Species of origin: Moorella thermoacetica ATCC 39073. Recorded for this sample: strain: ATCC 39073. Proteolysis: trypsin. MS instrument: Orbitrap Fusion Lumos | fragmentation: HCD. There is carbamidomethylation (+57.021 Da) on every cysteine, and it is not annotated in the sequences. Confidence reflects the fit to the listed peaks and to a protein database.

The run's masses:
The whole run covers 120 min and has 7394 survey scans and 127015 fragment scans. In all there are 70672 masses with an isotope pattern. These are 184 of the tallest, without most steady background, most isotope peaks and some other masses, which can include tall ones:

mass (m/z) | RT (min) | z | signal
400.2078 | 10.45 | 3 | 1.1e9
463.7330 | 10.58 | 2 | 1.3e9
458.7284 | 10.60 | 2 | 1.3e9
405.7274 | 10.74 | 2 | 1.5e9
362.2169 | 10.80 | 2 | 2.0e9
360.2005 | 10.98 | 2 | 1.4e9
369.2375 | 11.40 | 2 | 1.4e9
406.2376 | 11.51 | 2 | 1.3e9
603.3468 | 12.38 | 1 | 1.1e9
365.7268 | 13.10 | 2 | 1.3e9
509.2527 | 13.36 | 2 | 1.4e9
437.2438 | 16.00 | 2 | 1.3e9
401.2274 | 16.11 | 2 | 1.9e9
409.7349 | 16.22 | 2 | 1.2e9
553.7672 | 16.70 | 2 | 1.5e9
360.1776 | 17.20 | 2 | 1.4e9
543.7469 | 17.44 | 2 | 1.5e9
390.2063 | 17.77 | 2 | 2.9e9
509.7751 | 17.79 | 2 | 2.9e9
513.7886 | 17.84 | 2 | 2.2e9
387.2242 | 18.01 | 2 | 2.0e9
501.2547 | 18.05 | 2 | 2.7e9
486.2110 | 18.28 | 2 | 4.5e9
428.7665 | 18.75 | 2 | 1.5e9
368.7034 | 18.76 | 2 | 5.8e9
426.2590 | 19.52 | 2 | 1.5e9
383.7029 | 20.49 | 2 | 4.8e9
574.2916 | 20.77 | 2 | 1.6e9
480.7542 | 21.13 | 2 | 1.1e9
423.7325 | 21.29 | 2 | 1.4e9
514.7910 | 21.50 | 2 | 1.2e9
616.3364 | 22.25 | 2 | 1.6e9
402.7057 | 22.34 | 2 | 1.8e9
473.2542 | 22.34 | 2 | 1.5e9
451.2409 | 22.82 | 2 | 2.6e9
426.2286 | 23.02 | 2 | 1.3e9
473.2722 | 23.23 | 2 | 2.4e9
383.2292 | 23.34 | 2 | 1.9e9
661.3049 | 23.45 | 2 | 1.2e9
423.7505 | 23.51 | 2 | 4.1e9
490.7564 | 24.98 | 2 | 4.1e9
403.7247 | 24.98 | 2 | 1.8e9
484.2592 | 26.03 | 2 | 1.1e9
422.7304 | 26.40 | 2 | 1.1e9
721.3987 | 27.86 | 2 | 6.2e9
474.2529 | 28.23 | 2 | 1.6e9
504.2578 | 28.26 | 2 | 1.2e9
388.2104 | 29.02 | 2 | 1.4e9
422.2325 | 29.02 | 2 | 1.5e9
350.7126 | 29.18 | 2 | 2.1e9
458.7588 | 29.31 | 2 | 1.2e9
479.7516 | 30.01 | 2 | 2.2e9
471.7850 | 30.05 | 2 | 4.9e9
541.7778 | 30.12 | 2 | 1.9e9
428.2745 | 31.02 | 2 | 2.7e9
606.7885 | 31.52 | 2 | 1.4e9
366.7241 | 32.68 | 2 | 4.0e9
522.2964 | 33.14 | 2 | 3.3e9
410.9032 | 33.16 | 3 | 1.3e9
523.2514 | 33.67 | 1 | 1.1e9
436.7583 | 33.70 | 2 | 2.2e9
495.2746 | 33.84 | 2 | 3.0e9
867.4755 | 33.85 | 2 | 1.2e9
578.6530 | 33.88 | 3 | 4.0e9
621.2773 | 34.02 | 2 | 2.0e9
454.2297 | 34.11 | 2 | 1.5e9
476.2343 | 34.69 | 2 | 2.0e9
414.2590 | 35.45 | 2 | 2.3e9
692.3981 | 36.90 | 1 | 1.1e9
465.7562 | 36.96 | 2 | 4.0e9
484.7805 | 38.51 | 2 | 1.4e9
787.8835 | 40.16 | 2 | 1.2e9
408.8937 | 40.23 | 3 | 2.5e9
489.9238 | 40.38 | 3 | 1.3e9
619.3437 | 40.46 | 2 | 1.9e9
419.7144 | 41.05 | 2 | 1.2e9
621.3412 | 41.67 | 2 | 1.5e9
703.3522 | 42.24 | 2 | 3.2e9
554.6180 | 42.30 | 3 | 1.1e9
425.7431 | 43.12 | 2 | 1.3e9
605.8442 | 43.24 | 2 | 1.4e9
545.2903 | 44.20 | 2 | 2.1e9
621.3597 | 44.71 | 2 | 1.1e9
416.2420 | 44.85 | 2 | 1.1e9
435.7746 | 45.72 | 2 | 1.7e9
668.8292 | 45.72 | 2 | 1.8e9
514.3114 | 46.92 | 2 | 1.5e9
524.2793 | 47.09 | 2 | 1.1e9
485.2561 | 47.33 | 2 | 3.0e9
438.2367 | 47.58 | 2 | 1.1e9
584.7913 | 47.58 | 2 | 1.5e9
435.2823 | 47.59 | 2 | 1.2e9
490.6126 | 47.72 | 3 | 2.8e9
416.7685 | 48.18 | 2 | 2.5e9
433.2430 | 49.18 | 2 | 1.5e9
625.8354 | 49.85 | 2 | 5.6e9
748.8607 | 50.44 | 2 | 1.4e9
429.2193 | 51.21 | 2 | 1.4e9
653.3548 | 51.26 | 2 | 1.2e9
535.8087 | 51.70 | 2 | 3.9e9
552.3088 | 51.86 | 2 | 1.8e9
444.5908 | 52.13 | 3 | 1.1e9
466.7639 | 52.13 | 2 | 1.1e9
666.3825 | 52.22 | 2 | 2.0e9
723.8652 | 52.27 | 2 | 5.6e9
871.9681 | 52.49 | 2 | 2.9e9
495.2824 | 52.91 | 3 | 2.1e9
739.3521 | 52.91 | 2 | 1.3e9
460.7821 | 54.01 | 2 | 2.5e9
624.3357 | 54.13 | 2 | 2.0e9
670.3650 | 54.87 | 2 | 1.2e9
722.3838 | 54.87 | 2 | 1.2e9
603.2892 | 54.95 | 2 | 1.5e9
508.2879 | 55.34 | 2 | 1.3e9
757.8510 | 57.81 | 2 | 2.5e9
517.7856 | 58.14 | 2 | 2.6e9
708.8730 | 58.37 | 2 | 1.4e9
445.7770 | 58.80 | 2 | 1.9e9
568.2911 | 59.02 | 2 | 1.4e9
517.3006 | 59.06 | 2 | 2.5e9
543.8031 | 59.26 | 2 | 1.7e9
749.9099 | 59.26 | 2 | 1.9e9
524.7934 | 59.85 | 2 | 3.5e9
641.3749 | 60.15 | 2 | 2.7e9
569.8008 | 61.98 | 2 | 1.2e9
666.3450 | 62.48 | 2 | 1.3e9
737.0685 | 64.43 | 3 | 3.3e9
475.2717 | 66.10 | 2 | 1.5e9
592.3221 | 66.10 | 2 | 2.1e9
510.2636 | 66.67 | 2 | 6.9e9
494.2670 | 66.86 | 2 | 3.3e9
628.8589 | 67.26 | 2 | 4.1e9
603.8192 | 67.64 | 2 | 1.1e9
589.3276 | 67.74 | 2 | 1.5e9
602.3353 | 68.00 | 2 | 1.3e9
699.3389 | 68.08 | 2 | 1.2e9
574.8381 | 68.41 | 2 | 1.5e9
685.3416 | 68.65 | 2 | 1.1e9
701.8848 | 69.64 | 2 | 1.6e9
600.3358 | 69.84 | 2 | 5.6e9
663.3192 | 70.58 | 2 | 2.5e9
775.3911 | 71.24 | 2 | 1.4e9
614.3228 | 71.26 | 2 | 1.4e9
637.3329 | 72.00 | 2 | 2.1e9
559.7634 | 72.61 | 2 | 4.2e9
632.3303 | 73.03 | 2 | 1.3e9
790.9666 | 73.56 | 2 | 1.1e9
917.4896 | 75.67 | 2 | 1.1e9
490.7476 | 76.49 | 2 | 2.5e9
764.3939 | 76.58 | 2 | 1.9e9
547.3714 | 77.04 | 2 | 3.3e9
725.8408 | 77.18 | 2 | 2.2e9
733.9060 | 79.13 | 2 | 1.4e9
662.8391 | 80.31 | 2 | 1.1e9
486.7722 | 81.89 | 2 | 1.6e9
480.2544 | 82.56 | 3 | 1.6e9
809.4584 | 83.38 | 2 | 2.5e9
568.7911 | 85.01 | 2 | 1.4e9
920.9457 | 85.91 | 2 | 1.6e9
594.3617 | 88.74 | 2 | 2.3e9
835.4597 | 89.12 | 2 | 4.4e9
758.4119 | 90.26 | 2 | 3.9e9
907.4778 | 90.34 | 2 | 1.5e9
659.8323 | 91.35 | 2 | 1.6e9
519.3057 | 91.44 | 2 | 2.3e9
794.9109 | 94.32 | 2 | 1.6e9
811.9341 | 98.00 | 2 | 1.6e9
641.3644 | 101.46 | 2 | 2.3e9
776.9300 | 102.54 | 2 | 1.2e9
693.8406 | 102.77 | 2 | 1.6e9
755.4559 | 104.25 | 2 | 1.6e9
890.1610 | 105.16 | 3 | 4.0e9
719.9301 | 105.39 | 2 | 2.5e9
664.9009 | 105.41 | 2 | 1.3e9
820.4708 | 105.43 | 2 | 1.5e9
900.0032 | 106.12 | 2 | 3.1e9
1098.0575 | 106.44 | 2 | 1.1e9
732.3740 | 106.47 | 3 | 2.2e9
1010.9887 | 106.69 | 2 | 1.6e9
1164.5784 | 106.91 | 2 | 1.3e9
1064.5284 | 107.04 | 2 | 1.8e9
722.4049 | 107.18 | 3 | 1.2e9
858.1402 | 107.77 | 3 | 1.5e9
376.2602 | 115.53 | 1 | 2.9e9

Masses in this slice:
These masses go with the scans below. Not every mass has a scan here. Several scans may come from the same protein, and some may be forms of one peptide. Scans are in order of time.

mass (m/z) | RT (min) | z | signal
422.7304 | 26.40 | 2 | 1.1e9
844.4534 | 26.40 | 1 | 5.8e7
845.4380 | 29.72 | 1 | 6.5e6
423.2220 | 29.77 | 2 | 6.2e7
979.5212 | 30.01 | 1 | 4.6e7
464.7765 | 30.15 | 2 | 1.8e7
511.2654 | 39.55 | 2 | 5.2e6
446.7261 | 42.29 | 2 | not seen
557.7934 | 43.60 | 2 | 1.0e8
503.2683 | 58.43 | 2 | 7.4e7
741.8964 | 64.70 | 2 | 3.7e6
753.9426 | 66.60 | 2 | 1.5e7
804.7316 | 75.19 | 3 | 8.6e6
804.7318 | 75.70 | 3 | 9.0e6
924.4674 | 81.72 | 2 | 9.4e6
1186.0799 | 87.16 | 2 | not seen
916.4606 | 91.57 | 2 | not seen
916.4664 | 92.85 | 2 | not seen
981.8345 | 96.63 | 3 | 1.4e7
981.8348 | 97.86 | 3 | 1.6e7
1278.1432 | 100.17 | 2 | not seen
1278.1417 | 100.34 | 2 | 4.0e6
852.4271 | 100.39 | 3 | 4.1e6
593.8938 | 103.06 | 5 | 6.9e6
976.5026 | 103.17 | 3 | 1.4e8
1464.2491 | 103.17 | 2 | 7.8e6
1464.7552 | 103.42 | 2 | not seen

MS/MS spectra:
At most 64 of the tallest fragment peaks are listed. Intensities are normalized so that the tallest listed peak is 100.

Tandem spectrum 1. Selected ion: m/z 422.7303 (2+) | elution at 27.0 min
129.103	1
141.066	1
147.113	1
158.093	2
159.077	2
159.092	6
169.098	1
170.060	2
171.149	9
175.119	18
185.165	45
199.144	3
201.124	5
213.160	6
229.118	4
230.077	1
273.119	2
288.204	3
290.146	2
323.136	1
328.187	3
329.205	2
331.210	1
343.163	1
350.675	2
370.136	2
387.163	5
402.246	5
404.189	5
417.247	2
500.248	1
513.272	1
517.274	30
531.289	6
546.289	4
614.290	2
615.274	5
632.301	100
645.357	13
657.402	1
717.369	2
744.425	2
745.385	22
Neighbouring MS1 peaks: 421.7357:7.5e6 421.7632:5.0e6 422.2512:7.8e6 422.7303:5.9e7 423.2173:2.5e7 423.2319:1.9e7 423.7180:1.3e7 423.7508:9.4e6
Peptide candidates:
* VIDLNDR (99%)
Assignments: y5 at 632.30 | a2 at 185.17 | y4 at 517.27 | y6 at 745.39 | y1 at 175.12 | b2 at 213.16 | y3 at 404.19 | int(ID-CO) at 201.12 | y5-NH3 at 615.27 | y3-NH3 at 387.16 | int(ID) at 229.12 | b3 at 328.19 | y1-NH3 at 158.09 | y2-NH3 at 273.12 | y5-H2O at 614.29 | y2 at 290.15 | int(DLN) at 343.16 | y4-NH3 at 500.25 | int(ND) at 230.08
Likely co-fragmented peptide: VVVEEIR [z=2] - b2 at 199.14 | y2 at 288.20 | y3 at 417.25 | y4 at 546.29 | y5 at 645.36 | y6 at 744.43

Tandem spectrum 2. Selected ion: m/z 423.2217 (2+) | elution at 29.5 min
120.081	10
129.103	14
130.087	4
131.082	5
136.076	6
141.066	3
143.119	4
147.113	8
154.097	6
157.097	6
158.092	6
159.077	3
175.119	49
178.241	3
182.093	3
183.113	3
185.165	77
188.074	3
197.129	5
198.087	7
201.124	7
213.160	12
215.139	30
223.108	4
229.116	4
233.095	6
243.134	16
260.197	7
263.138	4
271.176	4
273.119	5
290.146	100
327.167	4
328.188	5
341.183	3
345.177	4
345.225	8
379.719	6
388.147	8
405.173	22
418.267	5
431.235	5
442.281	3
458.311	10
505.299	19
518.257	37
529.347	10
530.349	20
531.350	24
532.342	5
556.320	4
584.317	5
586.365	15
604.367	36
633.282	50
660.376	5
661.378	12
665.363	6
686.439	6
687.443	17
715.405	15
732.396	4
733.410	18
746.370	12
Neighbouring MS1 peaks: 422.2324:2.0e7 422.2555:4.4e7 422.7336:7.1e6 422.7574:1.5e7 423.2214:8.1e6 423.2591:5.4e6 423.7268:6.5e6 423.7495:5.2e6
Relative to scan 1, the neutral mass is about 0.98 Da heavier. Shared peaks include scan 1's b2, b3, y1 and y2. Shifted by that mass: scan 1's y3 to 405.17, y4 to 518.26, y5 to 633.28, y6 to 746.37.
Peptide candidates:
* VIDLN(deam)DR (99%)
Assignments: y2 at 290.15 | a2 at 185.17 | y5 at 633.28 | y1 at 175.12 | y4 at 518.26 | y3 at 405.17 | b2 at 213.16 | y6 at 746.37 | y3-NH3 at 388.15 | int(ID-CO) at 201.12 | y1-NH3 at 158.09 | y2-NH3 at 273.12 | b3 at 328.19 | int(ID) at 229.12

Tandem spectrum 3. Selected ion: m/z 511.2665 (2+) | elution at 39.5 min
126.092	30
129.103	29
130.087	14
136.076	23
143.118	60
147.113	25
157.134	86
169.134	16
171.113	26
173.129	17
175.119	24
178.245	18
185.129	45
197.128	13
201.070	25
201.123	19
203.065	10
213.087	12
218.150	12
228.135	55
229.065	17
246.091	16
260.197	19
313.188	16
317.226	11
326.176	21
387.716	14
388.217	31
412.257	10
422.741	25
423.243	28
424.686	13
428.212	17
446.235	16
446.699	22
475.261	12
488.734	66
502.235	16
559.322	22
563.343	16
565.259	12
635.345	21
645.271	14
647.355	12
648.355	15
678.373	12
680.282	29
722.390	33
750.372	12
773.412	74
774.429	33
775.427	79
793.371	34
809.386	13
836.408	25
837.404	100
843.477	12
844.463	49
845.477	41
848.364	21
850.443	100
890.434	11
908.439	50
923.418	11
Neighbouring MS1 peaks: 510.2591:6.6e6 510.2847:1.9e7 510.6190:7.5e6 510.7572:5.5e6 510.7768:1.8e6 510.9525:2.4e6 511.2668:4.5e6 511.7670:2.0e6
Peptide candidates:
* LASDLM(ox)DLK (99%)
Assignments: y7 at 837.40 | a2 at 157.13 | y8 at 908.44 | b2 at 185.13 | y1-H2O at 129.10 | y1 at 147.11 | y5 at 635.35 | y2 at 260.20 | y1-NH3 at 130.09 | y6 at 750.37 | y8-H2O at 890.43

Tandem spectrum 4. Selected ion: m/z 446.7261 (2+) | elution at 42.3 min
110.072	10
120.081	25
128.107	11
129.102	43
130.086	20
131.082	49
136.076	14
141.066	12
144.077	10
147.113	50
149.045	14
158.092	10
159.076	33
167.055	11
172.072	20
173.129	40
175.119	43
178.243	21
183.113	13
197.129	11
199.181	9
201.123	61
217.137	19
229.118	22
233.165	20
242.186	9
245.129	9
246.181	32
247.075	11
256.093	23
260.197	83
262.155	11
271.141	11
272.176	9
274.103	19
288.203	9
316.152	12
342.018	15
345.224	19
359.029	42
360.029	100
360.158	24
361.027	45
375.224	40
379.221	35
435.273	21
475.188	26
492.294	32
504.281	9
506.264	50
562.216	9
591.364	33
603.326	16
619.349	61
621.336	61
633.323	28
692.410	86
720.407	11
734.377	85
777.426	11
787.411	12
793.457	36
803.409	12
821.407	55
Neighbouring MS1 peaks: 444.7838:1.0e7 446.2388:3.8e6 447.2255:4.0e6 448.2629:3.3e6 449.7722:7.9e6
Compared with scan 3, the neutral mass is about 129.08 Da lighter. Recurring here: scan 3's y1 and y2. Shifted by that mass: scan 3's y5 to 506.26 (y4 here).
Peptide candidates:
* ASDLMDLK (99%)
Assignments: y6 at 734.38 | y2 at 260.20 | y5 at 619.35 | y7 at 821.41 | y4 at 506.26 | y1 at 147.11 | a2 at 131.08 | y1-H2O at 129.10 | y3 at 375.22 | b2 at 159.08 | int(DLMD) at 475.19 | int(DLM) at 360.16 | b3-H2O at 256.09 | y1-NH3 at 130.09 | b3 at 274.10 | int(SDL) at 316.15 | b2-H2O at 141.07 | y2-H2O at 242.19

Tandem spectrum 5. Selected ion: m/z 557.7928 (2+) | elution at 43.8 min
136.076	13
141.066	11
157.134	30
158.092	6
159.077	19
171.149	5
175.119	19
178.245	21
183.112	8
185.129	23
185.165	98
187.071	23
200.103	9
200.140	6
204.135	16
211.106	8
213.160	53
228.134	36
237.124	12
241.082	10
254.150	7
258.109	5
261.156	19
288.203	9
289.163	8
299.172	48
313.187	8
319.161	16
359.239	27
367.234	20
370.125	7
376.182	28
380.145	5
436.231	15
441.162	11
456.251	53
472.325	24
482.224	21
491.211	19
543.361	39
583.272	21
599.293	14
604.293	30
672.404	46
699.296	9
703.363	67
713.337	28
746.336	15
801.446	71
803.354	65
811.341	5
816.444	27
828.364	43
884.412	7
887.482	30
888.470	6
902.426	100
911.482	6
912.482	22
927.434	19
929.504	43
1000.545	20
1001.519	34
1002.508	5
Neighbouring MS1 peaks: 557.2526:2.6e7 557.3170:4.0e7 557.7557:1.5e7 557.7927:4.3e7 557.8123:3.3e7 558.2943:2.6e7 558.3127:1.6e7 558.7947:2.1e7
Peptide candidates:
* IVVGYTYDGK (99%)
Assignments: y8 at 902.43 | a2 at 185.17 | y7 at 803.35 | b2 at 213.16 | y4 at 482.22 | y5 at 583.27 | y3 at 319.16 | y2 at 204.14 | y6 at 746.34 | immonium Y at 136.08 | y8-H2O at 884.41 | int(TYD) at 380.15

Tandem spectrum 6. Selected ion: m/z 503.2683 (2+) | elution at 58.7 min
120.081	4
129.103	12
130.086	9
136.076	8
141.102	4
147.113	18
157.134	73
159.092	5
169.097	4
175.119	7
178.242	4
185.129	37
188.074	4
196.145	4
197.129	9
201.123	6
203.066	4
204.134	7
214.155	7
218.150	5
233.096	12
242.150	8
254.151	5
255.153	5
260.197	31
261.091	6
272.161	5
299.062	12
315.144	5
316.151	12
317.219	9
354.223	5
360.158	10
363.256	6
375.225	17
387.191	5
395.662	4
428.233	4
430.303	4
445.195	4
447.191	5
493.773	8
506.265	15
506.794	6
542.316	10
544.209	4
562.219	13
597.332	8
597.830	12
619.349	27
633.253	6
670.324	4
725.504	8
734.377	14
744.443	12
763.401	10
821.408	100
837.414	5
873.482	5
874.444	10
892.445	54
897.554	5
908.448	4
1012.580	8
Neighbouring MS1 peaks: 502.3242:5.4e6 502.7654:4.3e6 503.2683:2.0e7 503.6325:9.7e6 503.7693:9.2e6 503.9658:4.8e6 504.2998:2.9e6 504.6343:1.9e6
Against scan 3, the neutral mass is about 16.00 Da lighter. Recurring here: that scan's b2, y1 and y2. Moved by the same mass: that scan's y5 to 619.35, y6 to 734.38, y7 to 821.41, y8 to 892.45.
Peptide candidates:
* LASDLMDLK (99%)
Assignments: y7 at 821.41 | a2 at 157.13 | y8 at 892.45 | b2 at 185.13 | y2 at 260.20 | y5 at 619.35 | y1 at 147.11 | y3 at 375.23 | y4 at 506.27 | y6 at 734.38 | y1-H2O at 129.10 | int(SDL) at 316.15 | int(DLM) at 360.16 | y1-NH3 at 130.09 | b3 at 272.16 | b3-H2O at 254.15 | b4 at 387.19 | int(SDLM) at 447.19 | int(SD) at 203.07

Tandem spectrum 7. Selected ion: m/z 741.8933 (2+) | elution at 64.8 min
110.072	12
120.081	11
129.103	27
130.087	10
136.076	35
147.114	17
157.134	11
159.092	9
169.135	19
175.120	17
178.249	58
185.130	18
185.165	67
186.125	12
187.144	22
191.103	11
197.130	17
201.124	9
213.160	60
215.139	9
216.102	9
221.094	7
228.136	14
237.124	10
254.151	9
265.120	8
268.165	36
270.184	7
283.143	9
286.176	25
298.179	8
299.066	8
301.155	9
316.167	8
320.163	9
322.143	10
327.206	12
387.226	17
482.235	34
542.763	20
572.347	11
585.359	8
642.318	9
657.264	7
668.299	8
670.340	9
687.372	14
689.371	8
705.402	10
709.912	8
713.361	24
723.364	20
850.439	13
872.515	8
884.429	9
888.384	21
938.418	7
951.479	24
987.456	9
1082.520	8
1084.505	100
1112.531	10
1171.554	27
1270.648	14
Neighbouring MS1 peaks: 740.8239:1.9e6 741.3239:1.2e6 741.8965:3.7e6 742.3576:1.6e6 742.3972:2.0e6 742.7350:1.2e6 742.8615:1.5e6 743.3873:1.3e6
Against scan 5, the neutral mass is about 368.20 Da heavier. Shared peaks include scan 5's b2. Moved by the same mass: that scan's y2 to 572.35 (y6 here), y3 to 687.37 (y7 here), y4 to 850.44 (y8 here), y5 to 951.48 (y9 here), y7 to 1171.55 (y11 here).
Peptide candidates:
* IVVGYTYDGKPVTA (99%)
Assignments: a2 at 185.17 | b2 at 213.16 | immonium Y at 136.08 | y11 at 1171.55 | y9 at 951.48 | y4 at 387.23 | y12 at 1270.65 | y7 at 687.37 | y8 at 850.44 | y6 at 572.35 | y2 at 191.10 | int(GYT) at 322.14 | y7-NH3 at 670.34 | int(VGY) at 320.16 | int(DGK) at 301.16 | int(PVT) at 298.18

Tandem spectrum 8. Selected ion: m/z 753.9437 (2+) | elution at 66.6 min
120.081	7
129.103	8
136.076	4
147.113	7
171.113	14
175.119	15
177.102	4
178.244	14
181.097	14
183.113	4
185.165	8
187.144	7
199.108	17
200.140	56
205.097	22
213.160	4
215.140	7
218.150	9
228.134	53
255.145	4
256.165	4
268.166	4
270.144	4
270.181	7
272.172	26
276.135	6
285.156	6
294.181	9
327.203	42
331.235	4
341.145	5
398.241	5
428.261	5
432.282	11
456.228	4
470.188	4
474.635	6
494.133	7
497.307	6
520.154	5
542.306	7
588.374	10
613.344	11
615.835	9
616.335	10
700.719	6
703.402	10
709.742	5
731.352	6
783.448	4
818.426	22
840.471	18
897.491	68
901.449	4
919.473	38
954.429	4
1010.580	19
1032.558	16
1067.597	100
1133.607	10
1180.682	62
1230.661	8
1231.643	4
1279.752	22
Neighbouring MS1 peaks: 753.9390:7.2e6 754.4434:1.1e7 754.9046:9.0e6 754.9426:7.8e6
Peptide candidates:
* NIVIGLGGK(ac)ANGVPR (90%)
Assignments: y11 at 1067.60 | y9 at 897.49 | y12 at 1180.68 | a2 at 200.14 | b2 at 228.13 | b3 at 327.20 | y2 at 272.17 | y13 at 1279.75 | y10 at 1010.58 | y8 at 840.47 | y1 at 175.12 | int(IG) at 171.11 | y6 at 613.34 | int(IV-CO) at 185.17 | y5 at 542.31 | int(VIG) at 270.18 | int(GGK(ac)) at 285.16 | b5 at 497.31 | y4 at 428.26 | int(LGGK(ac)) at 398.24 | y2-NH3 at 255.15 | y7 at 783.45 | int(IV) at 213.16

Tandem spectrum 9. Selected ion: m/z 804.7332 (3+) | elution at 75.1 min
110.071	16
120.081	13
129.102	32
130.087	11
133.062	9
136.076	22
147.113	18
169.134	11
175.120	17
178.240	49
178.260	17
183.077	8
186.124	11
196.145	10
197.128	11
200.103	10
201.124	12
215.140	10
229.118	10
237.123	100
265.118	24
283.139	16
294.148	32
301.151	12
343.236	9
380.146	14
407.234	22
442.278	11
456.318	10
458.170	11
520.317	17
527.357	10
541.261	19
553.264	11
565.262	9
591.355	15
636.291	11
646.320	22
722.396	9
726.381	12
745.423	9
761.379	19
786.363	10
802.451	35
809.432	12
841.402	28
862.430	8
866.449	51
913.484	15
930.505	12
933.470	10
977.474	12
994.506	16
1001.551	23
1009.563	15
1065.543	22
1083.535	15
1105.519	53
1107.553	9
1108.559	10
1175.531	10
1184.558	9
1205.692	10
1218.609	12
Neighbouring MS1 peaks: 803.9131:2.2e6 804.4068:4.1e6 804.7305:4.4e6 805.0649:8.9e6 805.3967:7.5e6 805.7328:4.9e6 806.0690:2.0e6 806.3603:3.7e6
Peptide candidates:
* TYDGKPVTAGDLEAQGSMALLM(ox)K (99%)
Assignments: a2 at 237.12 | b11 at 1105.52 | y8 at 866.45 | y8-CH4SO at 802.45 | y2 at 294.15 | y1-H2O at 129.10 | b2 at 265.12 | y10-CH4SO at 1001.55 | y3 at 407.23 | immonium Y at 136.08 | y10 at 1065.54 | int(PVTAGD) at 541.26 | b7 at 761.38 | y1 at 147.11 | y4 at 520.32 | y9 at 994.51 | b5++ at 283.14 | y5 at 591.36 | b3 at 380.15 | b12 at 1218.61 | y9-NH3 at 977.47 | y9-CH4SO at 930.51 | int(DGK) at 301.15 | int(VT) at 201.12 | y7 at 809.43 | y1-NH3 at 130.09 | int(GK) at 186.12 | b11++ at 553.26 | int(PV-CO) at 169.13 | int(PV) at 197.13 | int(DL) at 229.12 | y5-CH4SO at 527.36 | int(AQ) at 200.10 | y4-CH4SO at 456.32 | b9 at 933.47 | y3-CH4SO at 343.24 | b5 at 565.26 | y6 at 722.40 | b8 at 862.43

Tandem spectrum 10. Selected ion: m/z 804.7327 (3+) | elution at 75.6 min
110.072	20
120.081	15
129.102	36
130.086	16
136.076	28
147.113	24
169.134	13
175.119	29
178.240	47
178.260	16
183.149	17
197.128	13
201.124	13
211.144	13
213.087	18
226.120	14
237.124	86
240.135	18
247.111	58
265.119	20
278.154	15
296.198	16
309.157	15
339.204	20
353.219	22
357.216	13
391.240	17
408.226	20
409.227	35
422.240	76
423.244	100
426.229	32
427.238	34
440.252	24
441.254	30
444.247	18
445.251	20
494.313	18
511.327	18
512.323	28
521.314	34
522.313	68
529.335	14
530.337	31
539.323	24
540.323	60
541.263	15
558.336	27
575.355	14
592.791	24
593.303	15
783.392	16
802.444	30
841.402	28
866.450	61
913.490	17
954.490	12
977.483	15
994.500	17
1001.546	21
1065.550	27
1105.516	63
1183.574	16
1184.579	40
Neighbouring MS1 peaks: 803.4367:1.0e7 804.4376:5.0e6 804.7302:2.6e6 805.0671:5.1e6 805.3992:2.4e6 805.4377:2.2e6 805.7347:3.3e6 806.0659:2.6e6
The same precursor as scan 9. A modification may sit on another residue here, which would move the fragments between the two sites. Recurring here: scan 9's b2, b11, y1, y8, y9 and y10.
Peptide candidates:
* TYDGKPVTAGDLEAQGSM(ox)ALLMK (90%)
Assignments: a2 at 237.12 | b11 at 1105.52 | y8 at 866.45 | b2-H2O at 247.11 | y1-H2O at 129.10 | immonium Y at 136.08 | y10 at 1065.55 | y5-NH3 at 558.34 | y1 at 147.11 | y10-CH4SO at 1001.55 | int(M(ox)ALL) at 445.25 | b2 at 265.12 | y9 at 994.50 | y3 at 391.24 | y1-NH3 at 130.09 | y2 at 278.15 | int(PVTAGD) at 541.26 | y9-NH3 at 977.48 | y5 at 575.36

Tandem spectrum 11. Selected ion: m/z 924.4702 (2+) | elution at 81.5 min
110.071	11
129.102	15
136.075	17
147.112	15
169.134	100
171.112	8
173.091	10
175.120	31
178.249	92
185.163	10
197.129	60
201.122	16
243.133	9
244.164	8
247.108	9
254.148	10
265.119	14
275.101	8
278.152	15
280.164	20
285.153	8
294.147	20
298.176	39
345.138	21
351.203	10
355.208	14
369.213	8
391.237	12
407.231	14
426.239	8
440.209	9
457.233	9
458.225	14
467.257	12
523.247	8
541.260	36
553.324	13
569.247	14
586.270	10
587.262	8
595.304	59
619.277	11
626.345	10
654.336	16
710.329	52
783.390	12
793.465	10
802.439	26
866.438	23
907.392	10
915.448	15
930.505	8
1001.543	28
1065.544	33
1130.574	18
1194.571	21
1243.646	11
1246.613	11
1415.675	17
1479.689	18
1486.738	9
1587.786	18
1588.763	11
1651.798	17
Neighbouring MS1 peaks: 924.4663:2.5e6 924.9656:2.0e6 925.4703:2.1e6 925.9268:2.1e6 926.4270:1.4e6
Against scan 10, the neutral mass is about 564.25 Da lighter. Shared peaks include scan 10's y1, y2, y3, y8 and y10. Moved by the same mass: that scan's b11 to 541.26 (b6 here).
Peptide candidates:
* PVTAGDLEAQGSM(ox)ALLMK (50%)
* PVTAGDLEAQGSMALLM(ox)K (45%)
Same sequence; the site is what is uncertain.
Assignments (best match): a2 at 169.13 | b2 at 197.13 | b3 at 298.18 | b6 at 541.26 | y10 at 1065.54 | y10-CH4SO at 1001.54 | y8 at 866.44 | int(TAGD) at 345.14 | y11 at 1194.57 | b3-H2O at 280.16 | y14 at 1479.69 | y16 at 1651.80 | b7 at 654.34 | precursor-H2O++ at 915.45 | y2 at 278.15 | y1 at 147.11 | y1-H2O at 129.10 | y3 at 391.24 | b8 at 783.39 | b4-H2O at 351.20 | a7 at 626.35 | y9-CH4SO at 930.51 | b4 at 369.21 | b5 at 426.24 | b6-H2O at 523.25

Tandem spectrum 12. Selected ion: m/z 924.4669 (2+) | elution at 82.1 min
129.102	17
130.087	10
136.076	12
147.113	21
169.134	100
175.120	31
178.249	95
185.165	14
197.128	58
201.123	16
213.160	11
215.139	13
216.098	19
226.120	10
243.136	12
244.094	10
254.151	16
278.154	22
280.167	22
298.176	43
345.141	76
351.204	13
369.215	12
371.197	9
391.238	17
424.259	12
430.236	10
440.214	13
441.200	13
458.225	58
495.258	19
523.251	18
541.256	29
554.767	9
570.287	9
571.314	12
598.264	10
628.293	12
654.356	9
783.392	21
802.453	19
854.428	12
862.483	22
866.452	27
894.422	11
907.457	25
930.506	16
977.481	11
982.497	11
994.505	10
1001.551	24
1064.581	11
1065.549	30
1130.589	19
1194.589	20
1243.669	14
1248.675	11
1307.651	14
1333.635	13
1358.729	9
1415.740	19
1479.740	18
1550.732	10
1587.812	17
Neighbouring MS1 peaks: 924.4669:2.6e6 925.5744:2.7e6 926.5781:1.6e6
Relative to scan 10, this peptide measures about 564.26 Da lighter. The peaks in common include scan 10's y1, y2, y3, y8, y9 and y10. Moved by the same mass: scan 10's b11 to 541.26 (b6 here).
Peptide candidates:
* PVTAGDLEAQGSM(ox)ALLMK (99%)
Assignments: a2 at 169.13 | int(TAGD) at 345.14 | b2 at 197.13 | b3 at 298.18 | y10 at 1065.55 | b6 at 541.26 | y8 at 866.45 | y10-CH4SO at 1001.55 | y2 at 278.15 | b3-H2O at 280.17 | b8 at 783.39 | y1 at 147.11 | y11 at 1194.59 | y8-CH4SO at 802.45 | y11-CH4SO at 1130.59 | y14 at 1479.74 | b6-H2O at 523.25 | y16-CH4SO at 1587.81 | y1-H2O at 129.10 | y3 at 391.24 | y9-CH4SO at 930.51 | int(VT) at 201.12 | y12-CH4SO at 1243.67 | y12 at 1307.65 | b4-H2O at 351.20 | int(LE-CO) at 215.14 | b9 at 854.43 | int(LE) at 243.14 | b4 at 369.22 | b10 at 982.50 | y9-NH3 at 977.48 | y1-NH3 at 130.09 | y15 at 1550.73 | y9 at 994.51 | int(AGD) at 244.09 | b7 at 654.36

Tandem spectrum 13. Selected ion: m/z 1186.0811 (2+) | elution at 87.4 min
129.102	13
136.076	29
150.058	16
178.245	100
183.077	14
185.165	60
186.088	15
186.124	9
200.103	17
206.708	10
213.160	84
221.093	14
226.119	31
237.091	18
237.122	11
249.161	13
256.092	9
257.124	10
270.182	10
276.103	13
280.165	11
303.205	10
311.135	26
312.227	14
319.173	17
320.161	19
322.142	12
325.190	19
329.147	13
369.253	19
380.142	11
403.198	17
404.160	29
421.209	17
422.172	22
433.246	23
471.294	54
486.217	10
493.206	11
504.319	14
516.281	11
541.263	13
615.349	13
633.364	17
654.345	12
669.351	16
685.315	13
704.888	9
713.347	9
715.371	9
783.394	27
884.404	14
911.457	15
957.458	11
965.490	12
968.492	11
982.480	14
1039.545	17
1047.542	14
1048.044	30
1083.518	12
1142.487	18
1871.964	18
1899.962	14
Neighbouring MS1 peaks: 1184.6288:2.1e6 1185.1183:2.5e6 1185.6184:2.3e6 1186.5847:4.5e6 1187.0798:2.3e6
Peptide candidates:
* IVVGYTYDGKPVTAGDLEAQGSM (90%)
Assignments: b2 at 213.16 | a2 at 185.17 | immonium Y at 136.08 | y4-H2O at 404.16 | int(EAQ-H2O) at 311.14 | y4 at 422.17 | b4 at 369.25 | int(VGY) at 320.16 | y2 at 237.09 | b6 at 633.36 | b20++ at 1039.55 | int(VGYT) at 421.21 | y1 at 150.06 | b8 at 911.46 | b3 at 312.23 | b6-H2O at 615.35 | y3-H2O at 276.10 | int(PVTAGD) at 541.26 | int(EAQ) at 329.15 | int(GYT) at 322.14 | y5 at 493.21 | int(AQG) at 257.12

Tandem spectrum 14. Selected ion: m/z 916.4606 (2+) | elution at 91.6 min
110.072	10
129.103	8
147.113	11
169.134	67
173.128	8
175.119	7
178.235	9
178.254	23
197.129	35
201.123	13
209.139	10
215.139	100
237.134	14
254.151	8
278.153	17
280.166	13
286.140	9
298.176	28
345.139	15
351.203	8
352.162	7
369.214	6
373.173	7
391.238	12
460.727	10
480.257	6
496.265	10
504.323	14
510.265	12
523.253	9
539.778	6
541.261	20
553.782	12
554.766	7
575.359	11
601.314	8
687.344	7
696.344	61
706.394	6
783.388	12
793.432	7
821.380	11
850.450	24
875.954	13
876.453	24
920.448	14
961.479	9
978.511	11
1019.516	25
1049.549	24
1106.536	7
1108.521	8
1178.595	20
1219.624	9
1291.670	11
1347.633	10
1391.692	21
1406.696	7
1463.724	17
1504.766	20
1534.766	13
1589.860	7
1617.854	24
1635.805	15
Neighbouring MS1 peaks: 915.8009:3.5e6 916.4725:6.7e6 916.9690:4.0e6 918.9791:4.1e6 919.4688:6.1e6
Compared with scan 12, this peptide measures about 16.01 Da lighter. The peaks in common include scan 12's b2, b3, b4, b6, b8, y1, y2 and y3. Moved by the same mass: scan 12's y8 to 850.45, y9 to 978.51, y10 to 1049.55, y11 to 1178.60, y14 to 1463.72.
Peptide candidates:
* PVTAGDLEAQGSMALLMK (90%)
Assignments: a2 at 169.13 | b2 at 197.13 | b3 at 298.18 | y8 at 850.45 | y10 at 1049.55 | y11 at 1178.60 | b6 at 541.26 | y2 at 278.15 | y14 at 1463.72 | y16 at 1635.81 | int(TAGD) at 345.14 | y4 at 504.32 | int(VT) at 201.12 | b3-H2O at 280.17 | y15 at 1534.77 | y3 at 391.24 | b8 at 783.39 | y5 at 575.36 | y12 at 1291.67 | y1 at 147.11 | y9 at 978.51 | y9-NH3 at 961.48 | int(GDL) at 286.14 | b6-H2O at 523.25 | y1-H2O at 129.10 | b12-H2O at 1108.52 | int(VT-CO) at 173.13 | b4-H2O at 351.20 | y13 at 1406.70 | y7 at 793.43 | b4 at 369.21 | y6 at 706.39

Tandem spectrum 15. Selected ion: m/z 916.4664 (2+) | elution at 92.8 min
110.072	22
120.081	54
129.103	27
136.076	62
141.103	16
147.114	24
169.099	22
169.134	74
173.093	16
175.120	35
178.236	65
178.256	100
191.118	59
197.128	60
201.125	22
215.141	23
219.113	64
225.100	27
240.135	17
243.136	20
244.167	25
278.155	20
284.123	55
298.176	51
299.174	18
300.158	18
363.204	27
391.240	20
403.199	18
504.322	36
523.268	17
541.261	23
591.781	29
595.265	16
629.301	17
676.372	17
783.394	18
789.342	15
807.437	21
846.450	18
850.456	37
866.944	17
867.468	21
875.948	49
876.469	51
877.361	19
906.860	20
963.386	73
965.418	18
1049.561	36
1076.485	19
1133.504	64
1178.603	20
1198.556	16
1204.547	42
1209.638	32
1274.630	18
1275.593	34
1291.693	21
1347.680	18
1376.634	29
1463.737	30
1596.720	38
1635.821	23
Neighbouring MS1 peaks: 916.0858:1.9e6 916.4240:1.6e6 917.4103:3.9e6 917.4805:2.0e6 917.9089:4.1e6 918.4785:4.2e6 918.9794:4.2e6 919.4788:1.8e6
The same precursor as scan 14. The peaks in common include scan 14's y3, y4, y8, y10, y11, y12, y14 and y16.
Peptide candidates:
* PVTAGDLEAQGSMALLMK (99%)
Assignments: a2 at 169.13 | b2 at 197.13 | b3 at 298.18 | y8 at 850.46 | y4 at 504.32 | y10 at 1049.56 | y14 at 1463.74 | y1-H2O at 129.10 | y1 at 147.11 | b6 at 541.26 | y16 at 1635.82 | y12 at 1291.69 | y3 at 391.24 | y11 at 1178.60 | y2 at 278.16 | b8 at 783.39

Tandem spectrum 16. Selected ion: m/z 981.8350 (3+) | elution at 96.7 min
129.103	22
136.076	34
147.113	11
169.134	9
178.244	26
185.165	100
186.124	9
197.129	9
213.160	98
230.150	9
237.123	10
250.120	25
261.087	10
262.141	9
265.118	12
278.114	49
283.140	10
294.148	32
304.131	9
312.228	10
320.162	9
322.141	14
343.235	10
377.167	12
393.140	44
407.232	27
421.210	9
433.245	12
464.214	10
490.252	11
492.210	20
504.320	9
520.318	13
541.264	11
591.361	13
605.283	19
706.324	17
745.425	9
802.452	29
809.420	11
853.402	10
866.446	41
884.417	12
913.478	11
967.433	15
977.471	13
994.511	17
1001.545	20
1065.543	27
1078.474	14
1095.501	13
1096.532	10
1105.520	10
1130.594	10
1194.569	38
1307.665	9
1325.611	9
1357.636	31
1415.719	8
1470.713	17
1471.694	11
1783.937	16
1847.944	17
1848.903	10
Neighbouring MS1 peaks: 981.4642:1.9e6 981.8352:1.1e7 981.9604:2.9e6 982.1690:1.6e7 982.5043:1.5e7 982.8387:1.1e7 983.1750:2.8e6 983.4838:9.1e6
Compared with scan 9, the neutral mass is about 531.31 Da heavier. Recurring here: scan 9's y2, y3, y4, y5, y7, y8, y9 and y10.
Peptide candidates:
* IVVGYTYDGKPVTAGDLEAQGSMALLM(ox)K (99%)
Assignments: a2 at 185.17 | b2 at 213.16 | y8 at 866.45 | y11 at 1194.57 | immonium Y at 136.08 | y2 at 294.15 | y26-NH3++ at 1357.64 | y8-CH4SO at 802.45 | y10 at 1065.54 | y3 at 407.23 | y1-H2O at 129.10 | y10-CH4SO at 1001.55 | y18 at 1847.94 | y9 at 994.51 | y18-CH4SO at 1783.94 | int(GYT) at 322.14 | y4 at 520.32 | y5 at 591.36 | y9-NH3 at 977.47 | int(YT) at 265.12 | y1 at 147.11 | int(PVTAGD) at 541.26 | y7 at 809.42 | int(YDGK) at 464.21 | y3-CH4SO at 343.24 | b3 at 312.23 | y11-CH4SO at 1130.59 | int(YT-CO) at 237.12 | y12 at 1307.67 | int(GK) at 186.12 | y2-CH4SO at 230.15 | int(PV-CO) at 169.13 | int(PV) at 197.13 | int(VGY) at 320.16 | y7-CH4SO at 745.43 | int(GYT-H2O) at 304.13 | int(VGYT) at 421.21 | y27++ at 1415.72
Likely co-fragmented peptide: NYDVLYVQNFTDIDDK [z=2] - y2 at 262.14 | b2 at 278.11 | y3 at 377.17 | b3 at 393.14 | y4 at 490.25 | b4 at 492.21 | y5 at 605.28 | y6 at 706.32 | y8 at 967.43 | y9 at 1095.50 | y12 at 1470.71

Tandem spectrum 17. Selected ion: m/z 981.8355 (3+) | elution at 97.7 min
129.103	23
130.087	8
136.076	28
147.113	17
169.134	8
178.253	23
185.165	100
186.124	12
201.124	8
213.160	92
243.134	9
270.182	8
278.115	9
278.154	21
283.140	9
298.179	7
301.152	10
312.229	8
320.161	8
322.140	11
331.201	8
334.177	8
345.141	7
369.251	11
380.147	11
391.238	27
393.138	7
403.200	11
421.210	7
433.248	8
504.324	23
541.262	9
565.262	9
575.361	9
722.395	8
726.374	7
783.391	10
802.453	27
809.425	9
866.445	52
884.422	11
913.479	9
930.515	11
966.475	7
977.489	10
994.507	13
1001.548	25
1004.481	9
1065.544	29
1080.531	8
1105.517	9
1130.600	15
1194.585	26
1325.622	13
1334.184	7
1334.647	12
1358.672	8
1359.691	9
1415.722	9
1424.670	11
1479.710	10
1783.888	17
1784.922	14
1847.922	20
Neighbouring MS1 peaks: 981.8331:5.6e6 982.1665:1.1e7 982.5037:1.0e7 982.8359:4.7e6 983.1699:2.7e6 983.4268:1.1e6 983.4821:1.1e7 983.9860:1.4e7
The same precursor as scan 16. A modification may sit on another residue here, which would move the fragments between the two sites. Shared peaks include that scan's y1, y7, y8, y9, y10, y11, y18 and y27++.
Peptide candidates:
* IVVGYTYDGKPVTAGDLEAQGSM(ox)ALLMK (99%)
Assignments: a2 at 185.17 | b2 at 213.16 | y8 at 866.45 | y10 at 1065.54 | immonium Y at 136.08 | y8-CH4SO at 802.45 | y3 at 391.24 | y11 at 1194.59 | y10-CH4SO at 1001.55 | y1-H2O at 129.10 | y4 at 504.32 | y2 at 278.15 | y18 at 1847.92 | y1 at 147.11 | y9 at 994.51 | int(GK) at 186.12 | b4 at 369.25 | int(GYT) at 322.14 | y9-CH4SO at 930.52 | int(TYD) at 380.15 | y9-NH3 at 977.49 | y14 at 1479.71 | int(DGK) at 301.15 | y27++ at 1415.72 | y7 at 809.43 | y5 at 575.36 | int(LE) at 243.13 | int(PVTAGD) at 541.26 | b3 at 312.23 | y6 at 722.40 | y1-NH3 at 130.09 | int(VT) at 201.12 | int(VGY) at 320.16 | int(VGYT) at 421.21 | int(TAGD) at 345.14 | int(PVT) at 298.18

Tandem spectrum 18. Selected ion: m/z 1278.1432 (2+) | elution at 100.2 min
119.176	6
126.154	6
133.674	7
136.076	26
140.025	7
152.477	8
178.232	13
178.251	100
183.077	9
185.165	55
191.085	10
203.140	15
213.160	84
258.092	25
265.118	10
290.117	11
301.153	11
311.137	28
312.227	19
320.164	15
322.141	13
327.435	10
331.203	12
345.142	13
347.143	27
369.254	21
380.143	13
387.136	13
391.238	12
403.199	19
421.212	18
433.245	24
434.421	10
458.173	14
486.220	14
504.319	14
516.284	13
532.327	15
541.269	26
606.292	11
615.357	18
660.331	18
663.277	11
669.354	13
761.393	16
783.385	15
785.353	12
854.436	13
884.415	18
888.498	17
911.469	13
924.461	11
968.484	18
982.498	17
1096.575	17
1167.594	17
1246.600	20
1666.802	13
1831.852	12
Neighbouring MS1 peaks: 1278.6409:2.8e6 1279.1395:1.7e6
Relative to scan 13, this peptide measures about 184.12 Da heavier. The peaks in common include scan 13's b2, b3 and b4. Moved by the same mass: scan 13's y2 to 421.21 (y4 here), y4 to 606.29 (y6 here).
Peptide candidates:
* IVVGYTYDGKPVTAGDLEAQGSMAL (90%)
Assignments: b2 at 213.16 | a2 at 185.17 | immonium Y at 136.08 | b4 at 369.25 | y4-H2O at 403.20 | b3 at 312.23 | b6-H2O at 615.36 | b9 at 968.48 | y4 at 421.21 | b10 at 1096.58 | b15++ at 761.39 | y2 at 203.14 | int(GYT) at 322.14 | int(TAGD) at 345.14 | int(TYD) at 380.14 | int(SMA) at 290.12 | y6 at 606.29 | int(DGK) at 301.15

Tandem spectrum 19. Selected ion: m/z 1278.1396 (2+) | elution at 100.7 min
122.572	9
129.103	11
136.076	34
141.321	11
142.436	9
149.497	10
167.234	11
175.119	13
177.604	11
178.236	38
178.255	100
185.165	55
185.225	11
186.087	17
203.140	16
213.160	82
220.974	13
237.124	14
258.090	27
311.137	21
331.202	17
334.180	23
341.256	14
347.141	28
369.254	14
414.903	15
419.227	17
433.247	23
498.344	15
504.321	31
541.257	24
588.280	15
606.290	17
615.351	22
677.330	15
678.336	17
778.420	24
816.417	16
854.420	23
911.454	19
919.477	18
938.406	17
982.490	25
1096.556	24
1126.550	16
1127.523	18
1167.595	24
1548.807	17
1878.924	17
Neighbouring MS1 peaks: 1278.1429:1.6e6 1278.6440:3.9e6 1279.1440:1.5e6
Same precursor as scan 18. Shared peaks include scan 18's b2, b4, y2 and y6.
Peptide candidates:
* IVVGYTYDGKPVTAGDLEAQGSMAL (90%)
Assignments: b2 at 213.16 | a2 at 185.17 | immonium Y at 136.08 | int(GSMA) at 347.14 | b7-H2O at 778.42 | y3 at 334.18 | b6-H2O at 615.35 | b8 at 911.45 | y6 at 606.29 | int(VVGY) at 419.23 | y2 at 203.14 | y6-H2O at 588.28 | y7 at 677.33 | b4 at 369.25 | a4 at 341.26

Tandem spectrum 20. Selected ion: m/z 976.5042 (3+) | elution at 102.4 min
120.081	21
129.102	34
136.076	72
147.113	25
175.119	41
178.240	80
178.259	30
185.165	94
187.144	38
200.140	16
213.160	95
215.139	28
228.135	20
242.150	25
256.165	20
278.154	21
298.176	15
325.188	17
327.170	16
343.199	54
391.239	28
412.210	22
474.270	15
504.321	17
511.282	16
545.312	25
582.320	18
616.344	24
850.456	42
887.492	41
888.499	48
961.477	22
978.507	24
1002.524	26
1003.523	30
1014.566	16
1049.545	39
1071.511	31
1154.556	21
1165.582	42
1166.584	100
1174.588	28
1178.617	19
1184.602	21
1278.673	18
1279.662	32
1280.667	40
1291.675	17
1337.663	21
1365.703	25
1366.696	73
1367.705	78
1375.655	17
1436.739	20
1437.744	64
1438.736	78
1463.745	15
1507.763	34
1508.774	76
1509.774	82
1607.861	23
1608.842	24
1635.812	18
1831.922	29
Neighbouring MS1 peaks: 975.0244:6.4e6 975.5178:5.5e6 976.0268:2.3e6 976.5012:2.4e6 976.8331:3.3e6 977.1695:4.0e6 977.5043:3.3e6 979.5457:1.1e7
Against scan 16, this peptide measures about 15.99 Da lighter. Recurring here: that scan's b2 and y1. Moved by the same mass: scan 16's y2 to 278.15, y3 to 391.24, y4 to 504.32, y8 to 850.46, y9 to 978.51.
Peptide candidates:
* IVVGYTYDGKPVTAGDLEAQGSMALLMK (90%)
Assignments: b2 at 213.16 | a2 at 185.17 | immonium Y at 136.08 | y8 at 850.46 | y10 at 1049.55 | y1-H2O at 129.10 | y18 at 1831.92 | y3 at 391.24 | y1 at 147.11 | y9 at 978.51 | y9-NH3 at 961.48 | y2 at 278.15 | int(VVG) at 256.17 | y16 at 1635.81 | y4 at 504.32 | y12 at 1291.68 | int(PVT) at 298.18 | y14 at 1463.75
Likely co-fragmented peptide: TLQVAASLYDSALAAGIER [z=2] - y1 at 175.12 | b2 at 215.14 | b3 at 343.20 | y4 at 474.27 | y6 at 616.34 | y9 at 887.49 | y10 at 1002.52 | y11 at 1165.58 | y12 at 1278.67 | y13 at 1365.70 | y14 at 1436.74

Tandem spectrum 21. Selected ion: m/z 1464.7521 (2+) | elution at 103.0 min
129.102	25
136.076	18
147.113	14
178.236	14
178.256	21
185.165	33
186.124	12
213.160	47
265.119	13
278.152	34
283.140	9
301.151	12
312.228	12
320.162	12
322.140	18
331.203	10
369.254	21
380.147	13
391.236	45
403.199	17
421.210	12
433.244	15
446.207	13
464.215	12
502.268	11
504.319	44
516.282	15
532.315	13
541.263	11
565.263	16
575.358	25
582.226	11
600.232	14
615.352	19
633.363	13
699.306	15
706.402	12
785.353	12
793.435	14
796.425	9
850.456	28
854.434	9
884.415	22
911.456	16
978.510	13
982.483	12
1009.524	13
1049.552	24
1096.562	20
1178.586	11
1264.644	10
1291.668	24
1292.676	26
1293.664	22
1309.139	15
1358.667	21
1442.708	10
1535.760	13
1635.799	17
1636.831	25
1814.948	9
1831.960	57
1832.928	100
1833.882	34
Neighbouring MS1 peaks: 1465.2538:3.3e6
Peptide candidates:
* IVVGYTYDGKPVTAGDLEAQGSMALLMK isolated at M+1 (99%)
Assignments: y18 at 1831.96 | b2 at 213.16 | y3 at 391.24 | y4 at 504.32 | y2 at 278.15 | a2 at 185.17 | y8 at 850.46 | b12 at 1292.68 | b16 at 1636.83 | y1-H2O at 129.10 | y5 at 575.36 | y10 at 1049.55 | y12 at 1291.67 | b4 at 369.25 | b10 at 1096.56 | b6-H2O at 615.35 | int(GYT) at 322.14 | immonium Y at 136.08 | y16 at 1635.80 | int(SMAL) at 403.20 | b8 at 911.46 | y1 at 147.11 | y7 at 793.44 | y9 at 978.51 | b6 at 633.36 | int(YT) at 265.12 | b5 at 532.32 | int(TYD) at 380.15 | int(GK) at 186.12 | int(VGYT) at 421.21 | int(VGY) at 320.16 | int(YDGK) at 464.22 | b3 at 312.23 | int(DGK) at 301.15 | y6 at 706.40 | int(PVTAGD) at 541.26 | y11 at 1178.59 | b7 at 796.43

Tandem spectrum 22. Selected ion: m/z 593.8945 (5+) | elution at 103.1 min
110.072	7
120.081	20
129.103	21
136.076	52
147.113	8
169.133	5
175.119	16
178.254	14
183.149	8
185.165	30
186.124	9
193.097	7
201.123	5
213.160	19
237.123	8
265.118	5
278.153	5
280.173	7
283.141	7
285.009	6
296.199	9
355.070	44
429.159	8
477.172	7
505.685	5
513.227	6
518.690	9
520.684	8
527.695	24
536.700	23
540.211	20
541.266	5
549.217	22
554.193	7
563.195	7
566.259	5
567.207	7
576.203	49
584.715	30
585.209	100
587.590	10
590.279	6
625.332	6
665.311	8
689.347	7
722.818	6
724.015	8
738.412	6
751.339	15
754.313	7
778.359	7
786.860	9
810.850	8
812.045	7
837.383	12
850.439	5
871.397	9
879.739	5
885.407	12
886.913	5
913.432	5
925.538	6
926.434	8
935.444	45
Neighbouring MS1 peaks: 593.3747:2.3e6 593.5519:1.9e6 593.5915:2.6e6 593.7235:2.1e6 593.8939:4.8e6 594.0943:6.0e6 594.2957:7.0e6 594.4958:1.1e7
Relative to scan 20, the neutral mass is about 37.95 Da heavier. Shared peaks include scan 20's b2, y1, y2 and y8.
Peptide candidates:
* IVVGYTYDGKPVTAGDLEAQGSMALLMK + a calcium ion in place of two protons (+37.947 Da) (site open) (90%)
Assignments: immonium Y at 136.08 | y18++ at 935.44 | a2 at 185.17 | y1-H2O at 129.10 | b2 at 213.16 | y14++ at 751.34 | y25+++ at 885.41 | y16++ at 837.38 | y15++ at 786.86 | y21+++ at 724.02 | y18-H2O++ at 926.43 | y12++ at 665.31 | y1 at 147.11 | y23+++ at 812.05 | y22+++ at 778.36 | y13++ at 722.82 | int(PVTAGD) at 541.27 | y17++ at 886.91 | y2 at 278.15 | y8 at 850.44

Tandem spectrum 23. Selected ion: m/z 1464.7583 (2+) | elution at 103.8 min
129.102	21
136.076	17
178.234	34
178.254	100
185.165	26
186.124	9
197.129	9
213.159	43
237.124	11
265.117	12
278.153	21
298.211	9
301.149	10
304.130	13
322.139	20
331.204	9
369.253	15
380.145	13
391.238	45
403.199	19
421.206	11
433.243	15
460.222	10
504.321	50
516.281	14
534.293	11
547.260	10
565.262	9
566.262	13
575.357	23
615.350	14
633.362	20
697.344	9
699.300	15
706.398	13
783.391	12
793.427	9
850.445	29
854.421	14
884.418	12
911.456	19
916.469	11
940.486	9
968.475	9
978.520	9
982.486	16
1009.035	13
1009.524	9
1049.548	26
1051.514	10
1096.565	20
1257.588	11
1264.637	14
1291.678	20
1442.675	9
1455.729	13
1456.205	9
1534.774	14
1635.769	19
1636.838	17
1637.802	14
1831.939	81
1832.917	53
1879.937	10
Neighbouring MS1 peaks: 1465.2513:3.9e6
Peptide candidates:
* IVVGYTYDGKPVTAGDLEAQGSMALLMK isolated at M+1 (99%)
Assignments: y18 at 1831.94 | y4 at 504.32 | y3 at 391.24 | b2 at 213.16 | y8 at 850.45 | a2 at 185.17 | y10 at 1049.55 | y5 at 575.36 | y1-H2O at 129.10 | y2 at 278.15 | b6 at 633.36 | b10 at 1096.57 | y12 at 1291.68 | int(GYT) at 322.14 | b8 at 911.46 | int(SMAL) at 403.20 | b16 at 1636.84 | immonium Y at 136.08 | b4 at 369.25 | y15 at 1534.77 | b6-H2O at 615.35 | int(TYD) at 380.15 | y20++ at 1009.04 | int(GYT-H2O) at 304.13 | y6 at 706.40 | precursor-NH3++ at 1455.73 | int(YT) at 265.12 | y18++ at 916.47 | int(VGYT) at 421.21 | int(YT-CO) at 237.12 | int(DGK) at 301.15 | int(GK) at 186.12 | int(ALL) at 298.21 | int(PV) at 197.13 | y7 at 793.43 | b9 at 968.48 | y9 at 978.52

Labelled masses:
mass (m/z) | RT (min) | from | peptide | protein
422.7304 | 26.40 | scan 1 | VIDLNDR | fhs
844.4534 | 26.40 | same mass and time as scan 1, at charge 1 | VIDLNDR | fhs
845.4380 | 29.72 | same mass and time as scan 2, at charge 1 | VIDLN(deam)DR | fhs
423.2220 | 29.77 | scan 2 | VIDLN(deam)DR | fhs
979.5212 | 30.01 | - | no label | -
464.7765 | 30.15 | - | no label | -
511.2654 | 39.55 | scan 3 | LASDLM(ox)DLK | fhs
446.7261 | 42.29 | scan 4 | ASDLMDLK | fhs
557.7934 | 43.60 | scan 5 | IVVGYTYDGK | fhs
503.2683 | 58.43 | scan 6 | LASDLMDLK | fhs
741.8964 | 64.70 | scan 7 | IVVGYTYDGKPVTA | fhs
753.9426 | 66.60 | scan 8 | NIVIGLGGK(ac)ANGVPR | fhs
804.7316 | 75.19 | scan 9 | TYDGKPVTAGDLEAQGSMALLM(ox)K | fhs
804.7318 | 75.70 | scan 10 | TYDGKPVTAGDLEAQGSM(ox)ALLMK | fhs
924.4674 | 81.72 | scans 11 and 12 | PVTAGDLEAQGSM(ox)ALLMK | fhs
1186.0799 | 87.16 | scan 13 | IVVGYTYDGKPVTAGDLEAQGSM | fhs
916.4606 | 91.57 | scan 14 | PVTAGDLEAQGSMALLMK | fhs
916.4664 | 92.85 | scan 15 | PVTAGDLEAQGSMALLMK | fhs
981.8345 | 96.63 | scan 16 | IVVGYTYDGKPVTAGDLEAQGSMALLM(ox)K | fhs
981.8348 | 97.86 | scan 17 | IVVGYTYDGKPVTAGDLEAQGSM(ox)ALLMK | fhs
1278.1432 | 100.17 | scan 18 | IVVGYTYDGKPVTAGDLEAQGSMAL | fhs
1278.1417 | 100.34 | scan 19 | IVVGYTYDGKPVTAGDLEAQGSMAL | fhs
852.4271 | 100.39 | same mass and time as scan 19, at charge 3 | IVVGYTYDGKPVTAGDLEAQGSMAL | fhs
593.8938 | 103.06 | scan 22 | IVVGYTYDGKPVTAGDLEAQGSMALLMK and a calcium ion in place of two protons (+37.947 Da), position not fixed by the fragments | fhs
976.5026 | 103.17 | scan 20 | IVVGYTYDGKPVTAGDLEAQGSMALLMK | fhs
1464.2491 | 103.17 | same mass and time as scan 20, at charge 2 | IVVGYTYDGKPVTAGDLEAQGSMALLMK | fhs
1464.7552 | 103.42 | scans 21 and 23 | IVVGYTYDGKPVTAGDLEAQGSMALLMK isolated at M+1 | fhs

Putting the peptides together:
- Scans 1, 2, 3, 4, 5, 6, 7, 8, 9, 10, 11, 12, 13, 14, 15, 16, 17, 18, 19, 20, 21, 22 and 23: 11 peptides of Formate--tetrahydrofolate ligase (fhs, Q2RM91). These scans cover residues 169-175, 179-193, 211-219 and 225-252 of its 559 residues.